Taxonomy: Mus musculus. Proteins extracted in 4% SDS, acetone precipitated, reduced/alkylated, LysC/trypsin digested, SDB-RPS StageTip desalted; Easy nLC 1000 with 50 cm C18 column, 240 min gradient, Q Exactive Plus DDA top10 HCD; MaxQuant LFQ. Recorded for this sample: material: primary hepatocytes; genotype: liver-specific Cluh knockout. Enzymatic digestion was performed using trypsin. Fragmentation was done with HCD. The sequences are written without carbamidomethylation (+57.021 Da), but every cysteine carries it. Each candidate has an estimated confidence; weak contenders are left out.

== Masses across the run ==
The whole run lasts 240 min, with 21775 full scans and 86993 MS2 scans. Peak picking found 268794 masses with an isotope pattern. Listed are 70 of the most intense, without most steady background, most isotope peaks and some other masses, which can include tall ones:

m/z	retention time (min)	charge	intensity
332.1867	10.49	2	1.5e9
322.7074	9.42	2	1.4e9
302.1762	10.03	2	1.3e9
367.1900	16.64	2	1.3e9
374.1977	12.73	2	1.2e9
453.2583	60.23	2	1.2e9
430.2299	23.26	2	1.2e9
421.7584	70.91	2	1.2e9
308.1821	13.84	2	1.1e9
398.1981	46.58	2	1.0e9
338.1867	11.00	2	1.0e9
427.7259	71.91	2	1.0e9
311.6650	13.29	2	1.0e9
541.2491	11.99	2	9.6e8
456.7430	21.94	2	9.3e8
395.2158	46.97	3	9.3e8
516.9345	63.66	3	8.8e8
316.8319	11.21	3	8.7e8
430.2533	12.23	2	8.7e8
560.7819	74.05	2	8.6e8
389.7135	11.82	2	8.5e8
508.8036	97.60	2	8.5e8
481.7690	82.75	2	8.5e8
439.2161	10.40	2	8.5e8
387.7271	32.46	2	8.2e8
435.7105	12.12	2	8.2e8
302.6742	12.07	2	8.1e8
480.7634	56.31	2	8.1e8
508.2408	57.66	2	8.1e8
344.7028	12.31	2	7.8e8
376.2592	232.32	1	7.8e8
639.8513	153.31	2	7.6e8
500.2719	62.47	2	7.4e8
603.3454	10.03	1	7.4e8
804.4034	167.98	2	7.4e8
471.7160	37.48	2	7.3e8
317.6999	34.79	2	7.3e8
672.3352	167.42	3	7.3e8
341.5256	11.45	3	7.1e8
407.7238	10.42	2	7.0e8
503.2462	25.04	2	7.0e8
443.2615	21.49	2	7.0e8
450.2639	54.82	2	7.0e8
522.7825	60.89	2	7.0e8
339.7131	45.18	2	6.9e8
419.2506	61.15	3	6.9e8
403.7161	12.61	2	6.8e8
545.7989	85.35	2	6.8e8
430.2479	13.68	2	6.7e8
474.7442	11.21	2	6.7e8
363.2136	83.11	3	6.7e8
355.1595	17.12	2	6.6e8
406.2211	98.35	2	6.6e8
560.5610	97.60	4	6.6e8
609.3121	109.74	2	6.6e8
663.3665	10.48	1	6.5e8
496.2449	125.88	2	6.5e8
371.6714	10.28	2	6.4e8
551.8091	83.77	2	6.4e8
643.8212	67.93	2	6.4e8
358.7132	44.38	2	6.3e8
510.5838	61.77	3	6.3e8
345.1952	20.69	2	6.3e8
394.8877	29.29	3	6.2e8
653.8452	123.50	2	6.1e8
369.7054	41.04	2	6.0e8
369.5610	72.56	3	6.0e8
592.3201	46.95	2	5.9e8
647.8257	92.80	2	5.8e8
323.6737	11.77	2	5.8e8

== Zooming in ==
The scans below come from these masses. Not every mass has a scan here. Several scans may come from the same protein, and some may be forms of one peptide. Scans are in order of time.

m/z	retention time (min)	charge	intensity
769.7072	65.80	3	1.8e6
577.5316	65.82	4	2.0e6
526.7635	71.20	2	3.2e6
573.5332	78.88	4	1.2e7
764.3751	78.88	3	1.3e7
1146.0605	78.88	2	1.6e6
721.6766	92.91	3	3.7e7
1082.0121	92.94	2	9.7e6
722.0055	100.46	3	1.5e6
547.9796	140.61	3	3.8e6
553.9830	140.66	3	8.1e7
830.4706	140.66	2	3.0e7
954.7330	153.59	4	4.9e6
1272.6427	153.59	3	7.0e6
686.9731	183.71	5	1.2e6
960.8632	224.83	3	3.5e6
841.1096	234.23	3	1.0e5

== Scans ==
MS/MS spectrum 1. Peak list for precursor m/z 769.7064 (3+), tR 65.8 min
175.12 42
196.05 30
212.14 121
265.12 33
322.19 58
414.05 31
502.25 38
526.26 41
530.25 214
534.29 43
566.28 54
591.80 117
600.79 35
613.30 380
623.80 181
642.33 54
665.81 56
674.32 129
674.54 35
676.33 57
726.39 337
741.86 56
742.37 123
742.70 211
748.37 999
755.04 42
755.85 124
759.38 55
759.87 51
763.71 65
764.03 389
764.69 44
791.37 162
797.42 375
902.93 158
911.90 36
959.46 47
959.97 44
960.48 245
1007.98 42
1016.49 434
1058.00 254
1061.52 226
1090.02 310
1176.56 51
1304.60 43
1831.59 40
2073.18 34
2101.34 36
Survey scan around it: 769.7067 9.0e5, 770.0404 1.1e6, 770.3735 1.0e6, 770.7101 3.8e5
Putative peptide: KM(+15.99)NISRQEQDTYALSSYTR
Certainty: 99%
From: Acetyl-CoA acetyltransferase, mitochondrial (Acat1, Q8QZT1)
Peak assignments:
175.12 42 y1
196.05 30 ?
212.14 121 b2-CH4SO
265.12 33 int(TY)
322.19 58 ?
414.05 31 ?
502.25 38 b8(2+)
526.26 41 y4
530.25 214 ?
534.29 43 ?
566.28 54 b9(2+)
591.80 117 ?
600.79 35 ?
613.30 380 y5
623.80 181 b10(2+)
642.33 54 ?
665.81 56 b11-NH3(2+)
674.32 129 b11(2+)
674.54 35 ?
676.33 57 ?
726.39 337 y6
741.86 56 ?
742.37 123 ?
742.70 211 ?
748.37 999 precursor-CH4SO(3+)
755.04 42 ?
755.85 124 b12(2+)
759.38 55 ?
759.87 51 ?
763.71 65 precursor-H2O(3+)
764.03 389 precursor-NH3(3+)
764.69 44 ?
791.37 162 b13(2+)
797.42 375 y7
902.93 158 y15(2+)
911.90 36 ?
959.46 47 y16(2+)
959.97 44 ?
960.48 245 y8
1007.98 42 b17-NH3(2+)
1016.49 434 b17(2+)
1058.00 254 b18-H2O(2+)
1061.52 226 y9
1090.02 310 y18(2+)
1176.56 51 y10
1304.60 43 y11
1831.59 40 ?
2073.18 34 ?
2101.34 36 ?

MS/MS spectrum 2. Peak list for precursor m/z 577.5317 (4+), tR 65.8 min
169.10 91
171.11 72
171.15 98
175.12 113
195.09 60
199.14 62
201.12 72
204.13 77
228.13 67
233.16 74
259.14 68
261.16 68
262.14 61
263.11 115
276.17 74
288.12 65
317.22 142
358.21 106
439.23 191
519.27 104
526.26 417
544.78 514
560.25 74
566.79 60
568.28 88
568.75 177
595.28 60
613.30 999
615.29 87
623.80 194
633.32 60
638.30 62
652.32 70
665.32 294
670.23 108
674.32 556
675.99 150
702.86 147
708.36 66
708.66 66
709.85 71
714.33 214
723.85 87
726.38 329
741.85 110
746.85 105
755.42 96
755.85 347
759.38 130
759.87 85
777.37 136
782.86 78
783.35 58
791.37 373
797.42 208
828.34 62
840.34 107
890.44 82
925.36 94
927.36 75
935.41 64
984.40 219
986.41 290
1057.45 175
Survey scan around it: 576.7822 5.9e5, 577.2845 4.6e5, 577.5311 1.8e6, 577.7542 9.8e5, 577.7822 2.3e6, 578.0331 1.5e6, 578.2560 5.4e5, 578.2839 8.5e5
Same neutral mass as scan 1, at another charge and at about the same time. The peaks in common include scan 1's b11(2+), b12(2+), b13(2+), y1, y4, y5, y6 and y7.
Putative peptide: KM(+15.99)NISRQEQDTYALSSYTR
Certainty: 99%
From: Acetyl-CoA acetyltransferase, mitochondrial (Acat1, Q8QZT1)
Peak assignments:
169.10 91 ?
171.11 72 ?
171.15 98 ?
175.12 113 y1
195.09 60 ?
199.14 62 ?
201.12 72 int(IS)
204.13 77 ?
228.13 67 int(NI)
233.16 74 ?
259.14 68 y2-NH3
261.16 68 ?
262.14 61 ?
263.11 115 ?
276.17 74 y2
288.12 65 ?
317.22 142 ?
358.21 106 ?
439.23 191 y3
519.27 104 ?
526.26 417 y4
544.78 514 ?
560.25 74 ?
566.79 60 ?
568.28 88 ?
568.75 177 ?
595.28 60 y5-H2O
613.30 999 y5
615.29 87 ?
623.80 194 b10(2+)
633.32 60 ?
638.30 62 ?
652.32 70 ?
665.32 294 b11-H2O(2+)
670.23 108 ?
674.32 556 b11(2+)
675.99 150 ?
702.86 147 ?
708.36 66 y6-H2O
708.66 66 ?
709.85 71 ?
714.33 214 ?
723.85 87 ?
726.38 329 y6
741.85 110 ?
746.85 105 b12-H2O(2+)
755.42 96 ?
755.85 347 b12(2+)
759.38 130 ?
759.87 85 ?
777.37 136 ?
782.86 78 b13-NH3(2+)
783.35 58 ?
791.37 373 b13(2+)
797.42 208 y7
828.34 62 ?
840.34 107 ?
890.44 82 ?
925.36 94 ?
927.36 75 ?
935.41 64 ?
984.40 219 ?
986.41 290 ?
1057.45 175 ?

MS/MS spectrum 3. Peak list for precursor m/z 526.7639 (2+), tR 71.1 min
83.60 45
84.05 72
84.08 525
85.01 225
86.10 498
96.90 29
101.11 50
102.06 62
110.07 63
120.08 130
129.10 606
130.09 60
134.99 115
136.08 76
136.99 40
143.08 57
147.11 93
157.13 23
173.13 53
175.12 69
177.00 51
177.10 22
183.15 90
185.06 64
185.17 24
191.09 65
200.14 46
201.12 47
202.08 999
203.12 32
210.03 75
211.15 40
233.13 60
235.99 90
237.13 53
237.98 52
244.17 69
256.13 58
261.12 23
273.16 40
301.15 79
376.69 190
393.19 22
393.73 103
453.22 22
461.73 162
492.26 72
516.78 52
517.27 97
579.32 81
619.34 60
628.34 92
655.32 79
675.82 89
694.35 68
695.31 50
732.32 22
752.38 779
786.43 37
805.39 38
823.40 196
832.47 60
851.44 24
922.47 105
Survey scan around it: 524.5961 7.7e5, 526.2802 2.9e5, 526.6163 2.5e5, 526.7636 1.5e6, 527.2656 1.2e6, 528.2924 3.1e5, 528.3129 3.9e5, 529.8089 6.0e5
Putative peptide: SNVPYVMSR
Certainty: 99%
From: Acetyl-CoA acetyltransferase, mitochondrial (Acat1, Q8QZT1)
Peak assignments:
83.60 45 ?
84.05 72 ?
84.08 525 ?
85.01 225 ?
86.10 498 ?
96.90 29 ?
101.11 50 ?
102.06 62 ?
110.07 63 ?
120.08 130 ?
129.10 606 ?
130.09 60 ?
134.99 115 ?
136.08 76 immonium Y
136.99 40 ?
143.08 57 ?
147.11 93 ?
157.13 23 ?
173.13 53 ?
175.12 69 y1
177.00 51 ?
177.10 22 ?
183.15 90 ?
185.06 64 b2-NH3
185.17 24 ?
191.09 65 ?
200.14 46 ?
201.12 47 ?
202.08 999 b2
203.12 32 ?
210.03 75 ?
211.15 40 ?
233.13 60 ?
235.99 90 ?
237.13 53 ?
237.98 52 ?
244.17 69 ?
256.13 58 ?
261.12 23 ?
273.16 40 a3
301.15 79 b3
376.69 190 y6(2+)
393.19 22 y3
393.73 103 ?
453.22 22 ?
461.73 162 ?
492.26 72 y4
516.78 52 ?
517.27 97 ?
579.32 81 ?
619.34 60 ?
628.34 92 ?
655.32 79 y5
675.82 89 ?
694.35 68 ?
695.31 50 ?
732.32 22 ?
752.38 779 y6
786.43 37 ?
805.39 38 ?
823.40 196 ?
832.47 60 ?
851.44 24 y7
922.47 105 ?

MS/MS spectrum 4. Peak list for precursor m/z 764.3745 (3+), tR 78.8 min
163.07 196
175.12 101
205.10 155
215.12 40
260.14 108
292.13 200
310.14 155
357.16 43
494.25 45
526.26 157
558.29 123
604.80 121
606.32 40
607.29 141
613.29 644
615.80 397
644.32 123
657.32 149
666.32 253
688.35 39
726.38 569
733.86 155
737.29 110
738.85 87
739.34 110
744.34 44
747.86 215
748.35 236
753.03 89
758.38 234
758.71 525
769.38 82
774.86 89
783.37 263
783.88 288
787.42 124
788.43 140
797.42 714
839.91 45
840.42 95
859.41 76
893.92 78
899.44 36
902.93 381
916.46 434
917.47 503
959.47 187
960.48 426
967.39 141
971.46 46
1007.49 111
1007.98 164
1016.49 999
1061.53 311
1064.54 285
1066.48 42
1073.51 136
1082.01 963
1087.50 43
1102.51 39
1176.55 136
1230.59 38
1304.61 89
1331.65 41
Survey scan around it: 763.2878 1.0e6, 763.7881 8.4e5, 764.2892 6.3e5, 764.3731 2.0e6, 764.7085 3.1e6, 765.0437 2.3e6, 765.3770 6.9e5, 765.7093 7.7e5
Against scan 1, this peptide measures about 16.00 Da lighter. The peaks in common include scan 1's y6, y7, y8, y9, y10, y11, y15(2+) and y16(2+). Shifted by that mass, divided by the ion's charge: that scan's b8(2+) to 494.25, b9(2+) to 558.29, b10(2+) to 615.80, b11(2+) to 666.32, b12(2+) to 747.86.
Putative peptide: KMNISRQEQDTYALSSYTR
Certainty: 99%
From: Acetyl-CoA acetyltransferase, mitochondrial (Acat1, Q8QZT1)
Peak assignments:
163.07 196 ?
175.12 101 y1
205.10 155 ?
215.12 40 ?
260.14 108 b2
292.13 200 ?
310.14 155 ?
357.16 43 b3-NH3
494.25 45 b8(2+)
526.26 157 y4
558.29 123 b9(2+)
604.80 121 ?
606.32 40 ?
607.29 141 b10-NH3(2+)
613.29 644 y5
615.80 397 b10(2+)
644.32 123 ?
657.32 149 b11-H2O(2+)
666.32 253 b11(2+)
688.35 39 ?
726.38 569 y6
733.86 155 ?
737.29 110 ?
738.85 87 b12-H2O(2+)
739.34 110 b12-NH3(2+)
744.34 44 ?
747.86 215 b12(2+)
748.35 236 b12(2+) M+1
753.03 89 ?
758.38 234 precursor-H2O(3+)
758.71 525 precursor-NH3(3+)
769.38 82 ?
774.86 89 b13-NH3(2+)
783.37 263 b13(2+)
783.88 288 b13(2+) M+1
787.42 124 ?
788.43 140 ?
797.42 714 y7
839.91 45 b14(2+)
840.42 95 ?
859.41 76 y14(2+)
893.92 78 y15-H2O(2+)
899.44 36 ?
902.93 381 y15(2+)
916.46 434 ?
917.47 503 ?
959.47 187 y16(2+)
960.48 426 y8
967.39 141 ?
971.46 46 ?
1007.49 111 y17-H2O(2+)
1007.98 164 y17-NH3(2+)
1016.49 999 y17(2+)
1061.53 311 y9
1064.54 285 ?
1066.48 42 ?
1073.51 136 ?
1082.01 963 y18(2+)
1087.50 43 ?
1102.51 39 ?
1176.55 136 y10
1230.59 38 b10
1304.61 89 y11
1331.65 41 b11

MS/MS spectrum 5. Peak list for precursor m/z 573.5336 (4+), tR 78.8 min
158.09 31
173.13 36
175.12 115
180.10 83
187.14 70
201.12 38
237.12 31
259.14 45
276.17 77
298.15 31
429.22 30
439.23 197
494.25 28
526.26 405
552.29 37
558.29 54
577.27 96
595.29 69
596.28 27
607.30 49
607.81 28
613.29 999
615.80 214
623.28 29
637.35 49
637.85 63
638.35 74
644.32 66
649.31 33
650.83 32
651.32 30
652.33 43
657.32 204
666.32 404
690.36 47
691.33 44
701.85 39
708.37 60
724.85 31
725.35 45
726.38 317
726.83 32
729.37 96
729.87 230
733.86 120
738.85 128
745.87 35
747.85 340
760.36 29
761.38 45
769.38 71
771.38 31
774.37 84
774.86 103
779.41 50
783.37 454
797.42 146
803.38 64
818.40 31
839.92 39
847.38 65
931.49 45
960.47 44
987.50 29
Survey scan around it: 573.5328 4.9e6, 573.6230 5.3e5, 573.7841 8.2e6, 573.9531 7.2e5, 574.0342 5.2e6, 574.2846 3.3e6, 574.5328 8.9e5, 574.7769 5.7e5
Same neutral mass as scan 4, in a different charge state and at about the same time. The peaks in common include scan 4's b13(2+), b14(2+), y1, y4, y5, y6, y7 and y8.
Putative peptide: KMNISRQEQDTYALSSYTR
Certainty: 99%
From: Acetyl-CoA acetyltransferase, mitochondrial (Acat1, Q8QZT1)
Peak assignments:
158.09 31 y1-NH3
173.13 36 int(IS-CO)
175.12 115 y1
180.10 83 ?
187.14 70 ?
201.12 38 int(IS)
237.12 31 ?
259.14 45 y2-NH3
276.17 77 y2
298.15 31 y5-H2O(2+)
429.22 30 ?
439.23 197 y3
494.25 28 b8(2+)
526.26 405 y4
552.29 37 ?
558.29 54 b9(2+)
577.27 96 ?
595.29 69 y5-H2O
596.28 27 ?
607.30 49 ?
607.81 28 ?
613.29 999 y5
615.80 214 b10(2+)
623.28 29 ?
637.35 49 ?
637.85 63 ?
638.35 74 ?
644.32 66 ?
649.31 33 ?
650.83 32 ?
651.32 30 ?
652.33 43 ?
657.32 204 b11-H2O(2+)
666.32 404 b11(2+)
690.36 47 ?
691.33 44 ?
701.85 39 ?
708.37 60 y6-H2O
724.85 31 ?
725.35 45 ?
726.38 317 y6
726.83 32 ?
729.37 96 ?
729.87 230 ?
733.86 120 ?
738.85 128 b12-H2O(2+)
745.87 35 ?
747.85 340 b12(2+)
760.36 29 ?
761.38 45 ?
769.38 71 ?
771.38 31 ?
774.37 84 b13-H2O(2+)
774.86 103 b13-NH3(2+)
779.41 50 y7-H2O
783.37 454 b13(2+)
797.42 146 y7
803.38 64 ?
818.40 31 ?
839.92 39 b14(2+)
847.38 65 ?
931.49 45 ?
960.47 44 y8
987.50 29 b8

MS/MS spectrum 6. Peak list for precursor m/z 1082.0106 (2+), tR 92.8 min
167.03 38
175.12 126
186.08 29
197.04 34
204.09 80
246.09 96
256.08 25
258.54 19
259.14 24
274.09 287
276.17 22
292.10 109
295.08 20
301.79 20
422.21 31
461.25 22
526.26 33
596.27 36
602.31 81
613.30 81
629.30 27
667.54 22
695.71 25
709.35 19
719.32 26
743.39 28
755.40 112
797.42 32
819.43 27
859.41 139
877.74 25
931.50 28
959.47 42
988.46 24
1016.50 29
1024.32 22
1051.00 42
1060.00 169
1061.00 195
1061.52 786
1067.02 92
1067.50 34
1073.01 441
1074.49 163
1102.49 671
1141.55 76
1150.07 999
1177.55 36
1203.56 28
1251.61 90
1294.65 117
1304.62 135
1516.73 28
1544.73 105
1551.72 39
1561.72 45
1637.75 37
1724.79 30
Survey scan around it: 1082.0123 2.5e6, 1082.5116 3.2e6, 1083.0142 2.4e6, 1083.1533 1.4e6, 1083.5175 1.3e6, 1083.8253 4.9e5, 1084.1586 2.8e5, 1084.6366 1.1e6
Against scan 4, the neutral mass is about 128.10 Da lighter. The peaks in common include that scan's y1, y4, y5, y7, y9, y11, y16(2+) and y17(2+). Shifted by that mass, divided by the ion's charge: scan 4's b10 to 1102.49 (b9 here), b11 to 1203.56 (b10 here), b13(2+) to 719.32 (b12(2+) here).
Putative peptide: MNISRQEQDTYALSSYTR
Certainty: 99%
From: Acetyl-CoA acetyltransferase, mitochondrial (Acat1, Q8QZT1)
Peak assignments:
167.03 38 ?
175.12 126 y1
186.08 29 ?
197.04 34 ?
204.09 80 ?
246.09 96 b2
256.08 25 ?
258.54 19 ?
259.14 24 y2-NH3
274.09 287 ?
276.17 22 y2
292.10 109 ?
295.08 20 ?
301.79 20 ?
422.21 31 y3-NH3
461.25 22 ?
526.26 33 y4
596.27 36 y5-NH3
602.31 81 b5
613.30 81 y5
629.30 27 ?
667.54 22 ?
695.71 25 ?
709.35 19 y6-NH3
719.32 26 b12(2+)
743.39 28 ?
755.40 112 ?
797.42 32 y7
819.43 27 ?
859.41 139 b7
877.74 25 ?
931.50 28 ?
959.47 42 y16(2+)
988.46 24 ?
1016.50 29 y17(2+)
1024.32 22 ?
1051.00 42 ?
1060.00 169 ?
1061.00 195 ?
1061.52 786 y9
1067.02 92 ?
1067.50 34 ?
1073.01 441 precursor-H2O(2+)
1074.49 163 ?
1102.49 671 b9
1141.55 76 ?
1150.07 999 ?
1177.55 36 ?
1203.56 28 b10
1251.61 90 ?
1294.65 117 ?
1304.62 135 y11
1516.73 28 ?
1544.73 105 ?
1551.72 39 ?
1561.72 45 y13
1637.75 37 b14
1724.79 30 b15

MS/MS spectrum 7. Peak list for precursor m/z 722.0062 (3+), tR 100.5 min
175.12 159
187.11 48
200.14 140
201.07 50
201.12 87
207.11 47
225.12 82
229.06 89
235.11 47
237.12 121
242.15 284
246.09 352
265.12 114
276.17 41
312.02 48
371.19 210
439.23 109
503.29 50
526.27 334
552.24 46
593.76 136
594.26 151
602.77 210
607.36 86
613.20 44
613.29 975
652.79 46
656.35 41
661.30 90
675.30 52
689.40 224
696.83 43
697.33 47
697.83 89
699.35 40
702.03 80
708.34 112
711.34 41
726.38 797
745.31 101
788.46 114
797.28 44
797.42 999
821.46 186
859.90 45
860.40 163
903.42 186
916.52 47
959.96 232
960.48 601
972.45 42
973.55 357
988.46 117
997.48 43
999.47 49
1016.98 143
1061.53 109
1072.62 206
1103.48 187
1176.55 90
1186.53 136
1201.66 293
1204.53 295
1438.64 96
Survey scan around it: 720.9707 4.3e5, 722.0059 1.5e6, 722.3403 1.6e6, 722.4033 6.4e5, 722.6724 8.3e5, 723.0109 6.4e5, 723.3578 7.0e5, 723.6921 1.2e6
Against scan 6, the neutral mass is about 0.99 Da heavier. Shared peaks include scan 6's b2, y1, y2, y4, y5, y7 and y9. Moved by the same mass, divided by the ion's charge: that scan's b7 to 860.40, b9 to 1103.48, b10 to 1204.53, y16(2+) to 959.96, y17(2+) to 1016.98.
Putative peptide: MNISRQ(+0.98)EQDTYALSSYTR
Certainty: 95%
From: Acetyl-CoA acetyltransferase, mitochondrial (Acat1, Q8QZT1)
Peak assignments:
175.12 159 y1
187.11 48 ?
200.14 140 ?
201.07 50 ?
201.12 87 int(IS)
207.11 47 int(YA-CO)
225.12 82 ?
229.06 89 b2-NH3
235.11 47 int(YA)
237.12 121 int(TY-CO)
242.15 284 ?
246.09 352 b2
265.12 114 int(TY)
276.17 41 y2
312.02 48 ?
371.19 210 ?
439.23 109 y3
503.29 50 ?
526.27 334 y4
552.24 46 b9(2+)
593.76 136 b10-H2O(2+)
594.26 151 b10-NH3(2+)
602.77 210 b10(2+)
607.36 86 ?
613.20 44 ?
613.29 975 y5
652.79 46 ?
656.35 41 ?
661.30 90 ?
675.30 52 b11-H2O(2+)
689.40 224 ?
696.83 43 ?
697.33 47 ?
697.83 89 ?
699.35 40 ?
702.03 80 ?
708.34 112 ?
711.34 41 ?
726.38 797 y6
745.31 101 ?
788.46 114 ?
797.28 44 ?
797.42 999 y7
821.46 186 ?
859.90 45 y14(2+)
860.40 163 b7
903.42 186 y15(2+)
916.52 47 ?
959.96 232 y16(2+)
960.48 601 y8
972.45 42 ?
973.55 357 ?
988.46 117 b8
997.48 43 ?
999.47 49 ?
1016.98 143 y17(2+)
1061.53 109 y9
1072.62 206 ?
1103.48 187 b9
1176.55 90 y10
1186.53 136 b10-H2O
1201.66 293 ?
1204.53 295 b10
1438.64 96 b12

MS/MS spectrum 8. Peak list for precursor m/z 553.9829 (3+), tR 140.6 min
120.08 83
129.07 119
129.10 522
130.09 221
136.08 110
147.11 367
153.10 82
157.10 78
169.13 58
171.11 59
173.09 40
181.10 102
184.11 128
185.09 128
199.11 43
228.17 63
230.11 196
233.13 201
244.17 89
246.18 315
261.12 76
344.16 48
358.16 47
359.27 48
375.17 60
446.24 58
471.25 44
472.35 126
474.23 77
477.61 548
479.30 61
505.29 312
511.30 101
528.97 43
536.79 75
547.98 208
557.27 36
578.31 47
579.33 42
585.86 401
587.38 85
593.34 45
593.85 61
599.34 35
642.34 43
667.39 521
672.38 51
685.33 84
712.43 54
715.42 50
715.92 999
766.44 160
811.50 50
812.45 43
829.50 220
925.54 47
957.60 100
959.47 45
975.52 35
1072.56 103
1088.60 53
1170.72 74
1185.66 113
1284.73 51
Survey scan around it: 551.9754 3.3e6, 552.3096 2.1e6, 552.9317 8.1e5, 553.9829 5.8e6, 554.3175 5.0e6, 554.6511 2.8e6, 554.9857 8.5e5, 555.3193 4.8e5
Putative peptide: GATPYGGVKLEDLIVK
Certainty: 99%
From: Acetyl-CoA acetyltransferase, mitochondrial (Acat1, Q8QZT1)
Peak assignments:
120.08 83 ?
129.07 119 b2
129.10 522 y1-H2O
130.09 221 y1-NH3
136.08 110 immonium Y
147.11 367 y1
153.10 82 ?
157.10 78 int(GV)
169.13 58 ?
171.11 59 int(TP-CO)
173.09 40 int(AT)
181.10 102 int(TP-H2O)
184.11 128 ?
185.09 128 ?
199.11 43 int(TP)
228.17 63 y2-H2O
230.11 196 b3
233.13 201 int(PY-CO)
244.17 89 ?
246.18 315 y2
261.12 76 int(PY)
344.16 48 ?
358.16 47 int(LED)
359.27 48 y3
375.17 60 int(PYGG)
446.24 58 ?
471.25 44 int(LEDL)
472.35 126 y4
474.23 77 int(PYGGV)
477.61 548 y13(3+)
479.30 61 y8(2+)
505.29 312 ?
511.30 101 y14(3+)
528.97 43 ?
536.79 75 ?
547.98 208 precursor-H2O(3+)
557.27 36 ?
578.31 47 ?
579.33 42 ?
585.86 401 y11(2+)
587.38 85 y5
593.34 45 ?
593.85 61 ?
599.34 35 ?
642.34 43 b13-H2O(2+)
667.39 521 y12(2+)
672.38 51 ?
685.33 84 b8-H2O
712.43 54 ?
715.42 50 ?
715.92 999 y13(2+)
766.44 160 y14(2+)
811.50 50 y7-H2O
812.45 43 ?
829.50 220 y7
925.54 47 ?
957.60 100 y8
959.47 45 ?
975.52 35 ?
1072.56 103 ?
1088.60 53 ?
1170.72 74 y11
1185.66 113 ?
1284.73 51 ?

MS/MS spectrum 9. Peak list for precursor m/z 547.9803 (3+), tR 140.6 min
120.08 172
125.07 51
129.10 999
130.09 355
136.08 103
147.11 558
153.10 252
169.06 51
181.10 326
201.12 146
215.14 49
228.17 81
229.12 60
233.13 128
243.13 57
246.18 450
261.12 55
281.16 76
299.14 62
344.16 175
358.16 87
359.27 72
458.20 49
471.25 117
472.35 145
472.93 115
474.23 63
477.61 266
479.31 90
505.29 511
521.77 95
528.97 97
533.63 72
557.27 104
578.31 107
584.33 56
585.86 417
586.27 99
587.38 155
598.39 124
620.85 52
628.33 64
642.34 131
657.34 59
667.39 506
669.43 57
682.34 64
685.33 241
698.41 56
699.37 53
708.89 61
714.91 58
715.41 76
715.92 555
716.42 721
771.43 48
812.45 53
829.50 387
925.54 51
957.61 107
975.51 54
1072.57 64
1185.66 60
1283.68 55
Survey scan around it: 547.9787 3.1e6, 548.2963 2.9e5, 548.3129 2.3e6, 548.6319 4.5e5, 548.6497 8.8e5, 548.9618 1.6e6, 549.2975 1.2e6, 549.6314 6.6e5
Compared with scan 8, the neutral mass is about 18.01 Da lighter. Shared peaks include that scan's y5, y7, y8, y8(2+), y11(2+), y12(2+), y13(2+) and y13(3+). Shifted by that mass, divided by the ion's charge: that scan's y14(3+) to 505.29.
Putative peptide: GAT(-18.01)PYGGVKLEDLIVK
Certainty: 85%
From: Acetyl-CoA acetyltransferase, mitochondrial (Acat1, Q8QZT1)
Peak assignments:
120.08 172 ?
125.07 51 ?
129.10 999 y1-H2O
130.09 355 y1-NH3
136.08 103 immonium Y
147.11 558 y1
153.10 252 int(T(-18.01)P-CO)
169.06 51 ?
181.10 326 int(T(-18.01)P)
201.12 146 int(DL-CO)
215.14 49 int(LE-CO)
228.17 81 y2-H2O
229.12 60 int(DL)
233.13 128 int(PY-CO)
243.13 57 int(LE)
246.18 450 y2
261.12 55 int(PY)
281.16 76 ?
299.14 62 ?
344.16 175 int(T(-18.01)PY)
358.16 87 int(LED)
359.27 72 y3
458.20 49 ?
471.25 117 int(LEDL)
472.35 145 y4
472.93 115 ?
474.23 63 int(PYGGV)
477.61 266 y13(3+)
479.31 90 y8(2+)
505.29 511 y14(3+)
521.77 95 ?
528.97 97 y15(3+)
533.63 72 ?
557.27 104 ?
578.31 107 ?
584.33 56 ?
585.86 417 y11(2+)
586.27 99 b7
587.38 155 y5
598.39 124 ?
620.85 52 ?
628.33 64 ?
642.34 131 b13(2+)
657.34 59 a8
667.39 506 y12(2+)
669.43 57 ?
682.34 64 ?
685.33 241 b8
698.41 56 y6-H2O
699.37 53 ?
708.89 61 ?
714.91 58 ?
715.41 76 ?
715.92 555 y13(2+)
716.42 721 y6
771.43 48 ?
812.45 53 ?
829.50 387 y7
925.54 51 ?
957.61 107 y8
975.51 54 ?
1072.57 64 ?
1185.66 60 ?
1283.68 55 b13

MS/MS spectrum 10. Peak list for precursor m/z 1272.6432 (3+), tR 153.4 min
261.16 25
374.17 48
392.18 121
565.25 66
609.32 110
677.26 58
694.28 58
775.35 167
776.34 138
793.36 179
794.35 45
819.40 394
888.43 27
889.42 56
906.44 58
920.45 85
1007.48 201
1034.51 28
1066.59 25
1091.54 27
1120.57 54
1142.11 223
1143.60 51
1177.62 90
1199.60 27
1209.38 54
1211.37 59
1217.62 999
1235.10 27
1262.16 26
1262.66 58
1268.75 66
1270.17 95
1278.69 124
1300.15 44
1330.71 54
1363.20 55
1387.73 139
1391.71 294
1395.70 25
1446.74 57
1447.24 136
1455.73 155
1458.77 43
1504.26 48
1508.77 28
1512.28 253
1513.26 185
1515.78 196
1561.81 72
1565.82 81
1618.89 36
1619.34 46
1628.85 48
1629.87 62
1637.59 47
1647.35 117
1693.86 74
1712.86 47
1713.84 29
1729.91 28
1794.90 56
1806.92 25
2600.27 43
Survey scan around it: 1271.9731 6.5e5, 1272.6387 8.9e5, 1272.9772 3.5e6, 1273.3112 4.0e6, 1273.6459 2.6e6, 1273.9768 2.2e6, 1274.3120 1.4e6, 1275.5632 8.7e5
Putative peptide: EVYMGNVIQGGEGQAPTRQATLGAGLPISTPCTTVNK
Certainty: 99%
From: Acetyl-CoA acetyltransferase, mitochondrial (Acat1, Q8QZT1)
Peak assignments:
261.16 25 y2
374.17 48 b3-H2O
392.18 121 b3
565.25 66 ?
609.32 110 y11(2+)
677.26 58 b6-NH3
694.28 58 b6
775.35 167 b7-H2O
776.34 138 b7-NH3
793.36 179 b7
794.35 45 ?
819.40 394 y7
888.43 27 b8-H2O
889.42 56 b8-NH3
906.44 58 b8
920.45 85 y8
1007.48 201 y9
1034.51 28 b9
1066.59 25 ?
1091.54 27 ?
1120.57 54 y10
1142.11 223 y22(2+)
1143.60 51 ?
1177.62 90 y23(2+)
1199.60 27 y11-H2O
1209.38 54 ?
1211.37 59 ?
1217.62 999 y11
1235.10 27 b25-NH3(2+)
1262.16 26 ?
1262.66 58 ?
1268.75 66 ?
1270.17 95 y25(2+)
1278.69 124 ?
1300.15 44 b26(2+)
1330.71 54 y12
1363.20 55 y27(2+)
1387.73 139 y13
1391.71 294 y28(2+)
1395.70 25 ?
1446.74 57 y29-H2O(2+)
1447.24 136 y29-NH3(2+)
1455.73 155 y29(2+)
1458.77 43 y14
1504.26 48 ?
1508.77 28 ?
1512.28 253 y30(2+)
1513.26 185 ?
1515.78 196 y15
1561.81 72 y31(2+)
1565.82 81 ?
1618.89 36 ?
1619.34 46 ?
1628.85 48 ?
1629.87 62 ?
1637.59 47 ?
1647.35 117 y33(2+)
1693.86 74 ?
1712.86 47 y34(2+)
1713.84 29 ?
1729.91 28 y17
1794.90 56 ?
1806.92 25 ?
2600.27 43 ?

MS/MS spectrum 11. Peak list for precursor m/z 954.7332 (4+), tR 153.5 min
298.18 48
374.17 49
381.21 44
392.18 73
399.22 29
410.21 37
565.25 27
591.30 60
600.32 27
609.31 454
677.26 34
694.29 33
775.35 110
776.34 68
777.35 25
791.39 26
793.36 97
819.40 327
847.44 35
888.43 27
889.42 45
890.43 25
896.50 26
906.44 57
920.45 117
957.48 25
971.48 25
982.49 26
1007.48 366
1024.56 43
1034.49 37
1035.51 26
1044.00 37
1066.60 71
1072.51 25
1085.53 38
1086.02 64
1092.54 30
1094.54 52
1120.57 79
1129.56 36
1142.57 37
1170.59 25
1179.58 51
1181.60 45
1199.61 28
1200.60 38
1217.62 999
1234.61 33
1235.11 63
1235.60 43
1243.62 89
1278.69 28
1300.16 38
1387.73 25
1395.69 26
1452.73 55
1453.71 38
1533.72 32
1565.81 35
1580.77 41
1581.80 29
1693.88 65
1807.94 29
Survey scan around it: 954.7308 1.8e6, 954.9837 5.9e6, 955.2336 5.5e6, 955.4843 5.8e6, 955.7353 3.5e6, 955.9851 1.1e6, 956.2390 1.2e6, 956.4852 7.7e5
The same neutral mass as scan 10, in a different charge state and at about the same time. Recurring here: scan 10's b26(2+), y7, y8, y9, y10, y11, y11(2+) and y13.
Putative peptide: EVYMGNVIQGGEGQAPTRQATLGAGLPISTPCTTVNK
Certainty: 90%
From: Acetyl-CoA acetyltransferase, mitochondrial (Acat1, Q8QZT1)
Peak assignments:
298.18 48 int(PIS)
374.17 49 b3-H2O
381.21 44 ?
392.18 73 b3
399.22 29 int(PIST)
410.21 37 y7(2+)
565.25 27 ?
591.30 60 ?
600.32 27 y11-H2O(2+)
609.31 454 y11(2+)
677.26 34 b6-NH3
694.29 33 b6
775.35 110 b7-H2O
776.34 68 b7-NH3
777.35 25 ?
791.39 26 ?
793.36 97 b7
819.40 327 y7
847.44 35 ?
888.43 27 b8-H2O
889.42 45 b8-NH3
890.43 25 ?
896.50 26 ?
906.44 57 b8
920.45 117 y8
957.48 25 ?
971.48 25 ?
982.49 26 ?
1007.48 366 y9
1024.56 43 ?
1034.49 37 b9
1035.51 26 ?
1044.00 37 b20(2+)
1066.60 71 ?
1072.51 25 ?
1085.53 38 b21-H2O(2+)
1086.02 64 b21-NH3(2+)
1092.54 30 ?
1094.54 52 b21(2+)
1120.57 79 y10
1129.56 36 ?
1142.57 37 b22-NH3(2+)
1170.59 25 b23-H2O(2+)
1179.58 51 b23(2+)
1181.60 45 ?
1199.61 28 y11-H2O
1200.60 38 y11-NH3
1217.62 999 y11
1234.61 33 b25-H2O(2+)
1235.11 63 b25-H2O(2+) M+1
1235.60 43 ?
1243.62 89 b25(2+)
1278.69 28 ?
1300.16 38 b26(2+)
1387.73 25 y13
1395.69 26 ?
1452.73 55 ?
1453.71 38 ?
1533.72 32 b15
1565.81 35 ?
1580.77 41 ?
1581.80 29 ?
1693.88 65 ?
1807.94 29 ?

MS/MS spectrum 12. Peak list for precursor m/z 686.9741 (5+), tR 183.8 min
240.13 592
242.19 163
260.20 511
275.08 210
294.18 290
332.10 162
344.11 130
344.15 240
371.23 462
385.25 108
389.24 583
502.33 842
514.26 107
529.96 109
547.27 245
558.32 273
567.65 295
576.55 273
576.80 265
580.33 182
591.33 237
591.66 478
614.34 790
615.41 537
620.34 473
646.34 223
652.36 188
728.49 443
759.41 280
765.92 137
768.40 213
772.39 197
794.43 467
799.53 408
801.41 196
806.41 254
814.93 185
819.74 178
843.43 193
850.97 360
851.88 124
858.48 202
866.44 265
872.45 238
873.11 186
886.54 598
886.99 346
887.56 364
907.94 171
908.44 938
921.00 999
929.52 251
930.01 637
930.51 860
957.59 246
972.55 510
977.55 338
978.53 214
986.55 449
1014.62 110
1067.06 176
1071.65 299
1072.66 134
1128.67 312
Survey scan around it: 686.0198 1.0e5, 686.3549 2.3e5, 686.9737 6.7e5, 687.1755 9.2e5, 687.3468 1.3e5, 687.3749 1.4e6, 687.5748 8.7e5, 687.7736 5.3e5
Putative peptide: IVVHMAHALKPGEFGLASICNGGGGASALLIEKL
Certainty: 99%
From: Acetyl-CoA acetyltransferase, mitochondrial (Acat1, Q8QZT1)
Peak assignments:
240.13 592 ?
242.19 163 y2-H2O
260.20 511 y2
275.08 210 int(CN)
294.18 290 ?
332.10 162 int(CNG)
344.11 130 ?
344.15 240 ?
371.23 462 y3-H2O
385.25 108 int(LASI)
389.24 583 y3
502.33 842 y4
514.26 107 ?
529.96 109 b15(3+)
547.27 245 ?
558.32 273 ?
567.65 295 b16(3+)
576.55 273 ?
576.80 265 ?
580.33 182 b5
591.33 237 b17(3+)
591.66 478 b17(3+) M+1
614.34 790 ?
615.41 537 y5
620.34 473 b18(3+)
646.34 223 ?
652.36 188 ?
728.49 443 y6
759.41 280 ?
765.92 137 b14(2+)
768.40 213 b22(3+)
772.39 197 ?
794.43 467 b15(2+)
799.53 408 y7
801.41 196 ?
806.41 254 b24(3+)
814.93 185 ?
819.74 178 ?
843.43 193 ?
850.97 360 b16(2+)
851.88 124 ?
858.48 202 ?
866.44 265 ?
872.45 238 ?
873.11 186 ?
886.54 598 ?
886.99 346 ?
887.56 364 ?
907.94 171 ?
908.44 938 ?
921.00 999 b18-H2O(2+)
929.52 251 ?
930.01 637 b18(2+)
930.51 860 b18(2+) M+1
957.59 246 y9
972.55 510 b9
977.55 338 b19-H2O(2+)
978.53 214 ?
986.55 449 b19(2+)
1014.62 110 y10
1067.06 176 ?
1071.65 299 y11
1072.66 134 ?
1128.67 312 y12

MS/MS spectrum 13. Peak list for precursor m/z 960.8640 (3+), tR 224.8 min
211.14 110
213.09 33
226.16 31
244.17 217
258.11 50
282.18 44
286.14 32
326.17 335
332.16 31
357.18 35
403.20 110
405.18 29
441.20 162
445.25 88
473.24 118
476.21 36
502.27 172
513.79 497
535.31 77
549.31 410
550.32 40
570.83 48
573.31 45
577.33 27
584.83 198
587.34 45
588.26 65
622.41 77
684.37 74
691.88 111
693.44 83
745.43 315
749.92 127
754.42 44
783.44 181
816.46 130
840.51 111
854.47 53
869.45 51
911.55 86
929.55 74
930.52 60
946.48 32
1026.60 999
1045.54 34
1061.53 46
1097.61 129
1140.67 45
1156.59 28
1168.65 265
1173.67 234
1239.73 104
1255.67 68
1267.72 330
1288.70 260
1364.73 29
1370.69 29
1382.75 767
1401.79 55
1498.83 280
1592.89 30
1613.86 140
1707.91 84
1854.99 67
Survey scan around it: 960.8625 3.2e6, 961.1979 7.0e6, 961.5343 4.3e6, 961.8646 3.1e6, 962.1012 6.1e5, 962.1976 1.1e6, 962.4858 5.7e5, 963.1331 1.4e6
Putative peptide: PLARIAAFADAAVDPIDFPLAPAYAVPK
Certainty: 99%
From: Acetyl-CoA acetyltransferase, mitochondrial (Acat1, Q8QZT1)
Peak assignments:
211.14 110 b2
213.09 33 int(DP)
226.16 31 y2-H2O
244.17 217 y2
258.11 50 int(ADA)
282.18 44 b3
286.14 32 int(AVD)
326.17 335 int(DPI)
332.16 31 int(PAY)
357.18 35 int(DAAV)
403.20 110 int(APAY)
405.18 29 int(AFAD)
441.20 162 int(DPID)
445.25 88 ?
473.24 118 int(PIDF)
476.21 36 ?
502.27 172 int(PAYAV)
513.79 497 b10(2+)
535.31 77 ?
549.31 410 b11(2+)
550.32 40 ?
570.83 48 ?
573.31 45 ?
577.33 27 y5
584.83 198 b12(2+)
587.34 45 y11(2+)
588.26 65 ?
622.41 77 b6
684.37 74 ?
691.88 111 b14(2+)
693.44 83 b7
745.43 315 y7
749.92 127 y14(2+)
754.42 44 ?
783.44 181 ?
816.46 130 y8
840.51 111 b8
854.47 53 b17(2+)
869.45 51 ?
911.55 86 b9
929.55 74 y9
930.52 60 ?
946.48 32 ?
1026.60 999 y10
1045.54 34 ?
1061.53 46 ?
1097.61 129 b11
1140.67 45 ?
1156.59 28 ?
1168.65 265 b12
1173.67 234 y11
1239.73 104 a13
1255.67 68 ?
1267.72 330 b13
1288.70 260 y12
1364.73 29 b14-H2O
1370.69 29 ?
1382.75 767 b14
1401.79 55 y13
1498.83 280 y14
1592.89 30 b16
1613.86 140 y15
1707.91 84 b17
1854.99 67 b18

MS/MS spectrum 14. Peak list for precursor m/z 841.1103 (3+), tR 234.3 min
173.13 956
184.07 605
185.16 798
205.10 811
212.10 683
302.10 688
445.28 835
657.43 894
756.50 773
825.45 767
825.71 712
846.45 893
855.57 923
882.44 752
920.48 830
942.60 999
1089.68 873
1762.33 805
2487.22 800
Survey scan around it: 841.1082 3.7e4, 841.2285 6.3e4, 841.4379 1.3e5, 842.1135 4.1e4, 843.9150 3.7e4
Putative peptide: KEDIAM(+15.99)WEVNEAFSVVVLANIK
Certainty: 90%
From: Acetyl-CoA acetyltransferase, mitochondrial (Acat1, Q8QZT1)
Peak assignments:
173.13 956 ?
184.07 605 ?
185.16 798 ?
205.10 811 ?
212.10 683 ?
302.10 688 ?
445.28 835 y4
657.43 894 y6
756.50 773 y7
825.45 767 ?
825.71 712 ?
846.45 893 ?
855.57 923 y8
882.44 752 ?
920.48 830 ?
942.60 999 y9
1089.68 873 y10
1762.33 805 ?
2487.22 800 ?

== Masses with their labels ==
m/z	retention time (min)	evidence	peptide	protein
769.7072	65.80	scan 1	KM(+15.99)NISRQEQDTYALSSYTR	Acat1
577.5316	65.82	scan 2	KM(+15.99)NISRQEQDTYALSSYTR	Acat1
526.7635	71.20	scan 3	SNVPYVMSR	Acat1
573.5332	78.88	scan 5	KMNISRQEQDTYALSSYTR	Acat1
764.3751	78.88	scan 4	KMNISRQEQDTYALSSYTR	Acat1
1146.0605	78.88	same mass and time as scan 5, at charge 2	KMNISRQEQDTYALSSYTR	Acat1
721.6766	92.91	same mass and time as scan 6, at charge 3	MNISRQEQDTYALSSYTR	Acat1
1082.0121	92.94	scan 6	MNISRQEQDTYALSSYTR	Acat1
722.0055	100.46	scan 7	MNISRQ(+0.98)EQDTYALSSYTR	Acat1
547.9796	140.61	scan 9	GAT(-18.01)PYGGVKLEDLIVK	Acat1
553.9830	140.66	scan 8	GATPYGGVKLEDLIVK	Acat1
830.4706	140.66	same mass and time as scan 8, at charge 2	GATPYGGVKLEDLIVK	Acat1
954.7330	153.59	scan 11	EVYMGNVIQGGEGQAPTRQATLGAGLPISTPCTTVNK	Acat1
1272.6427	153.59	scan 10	EVYMGNVIQGGEGQAPTRQATLGAGLPISTPCTTVNK	Acat1
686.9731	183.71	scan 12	IVVHMAHALKPGEFGLASICNGGGGASALLIEKL	Acat1
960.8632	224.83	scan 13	PLARIAAFADAAVDPIDFPLAPAYAVPK	Acat1
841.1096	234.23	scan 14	KEDIAM(+15.99)WEVNEAFSVVVLANIK	Acat1

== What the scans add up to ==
- Scans 1, 2, 3, 4, 5, 6, 7, 8, 9, 10, 11, 12, 13 and 14: 8 peptides of Acetyl-CoA acetyltransferase, mitochondrial (Acat1, Q8QZT1). These scans cover residues 85-121, 154-178, 200-218, 305-332, 341-362 and 391-424 of its 424 residues.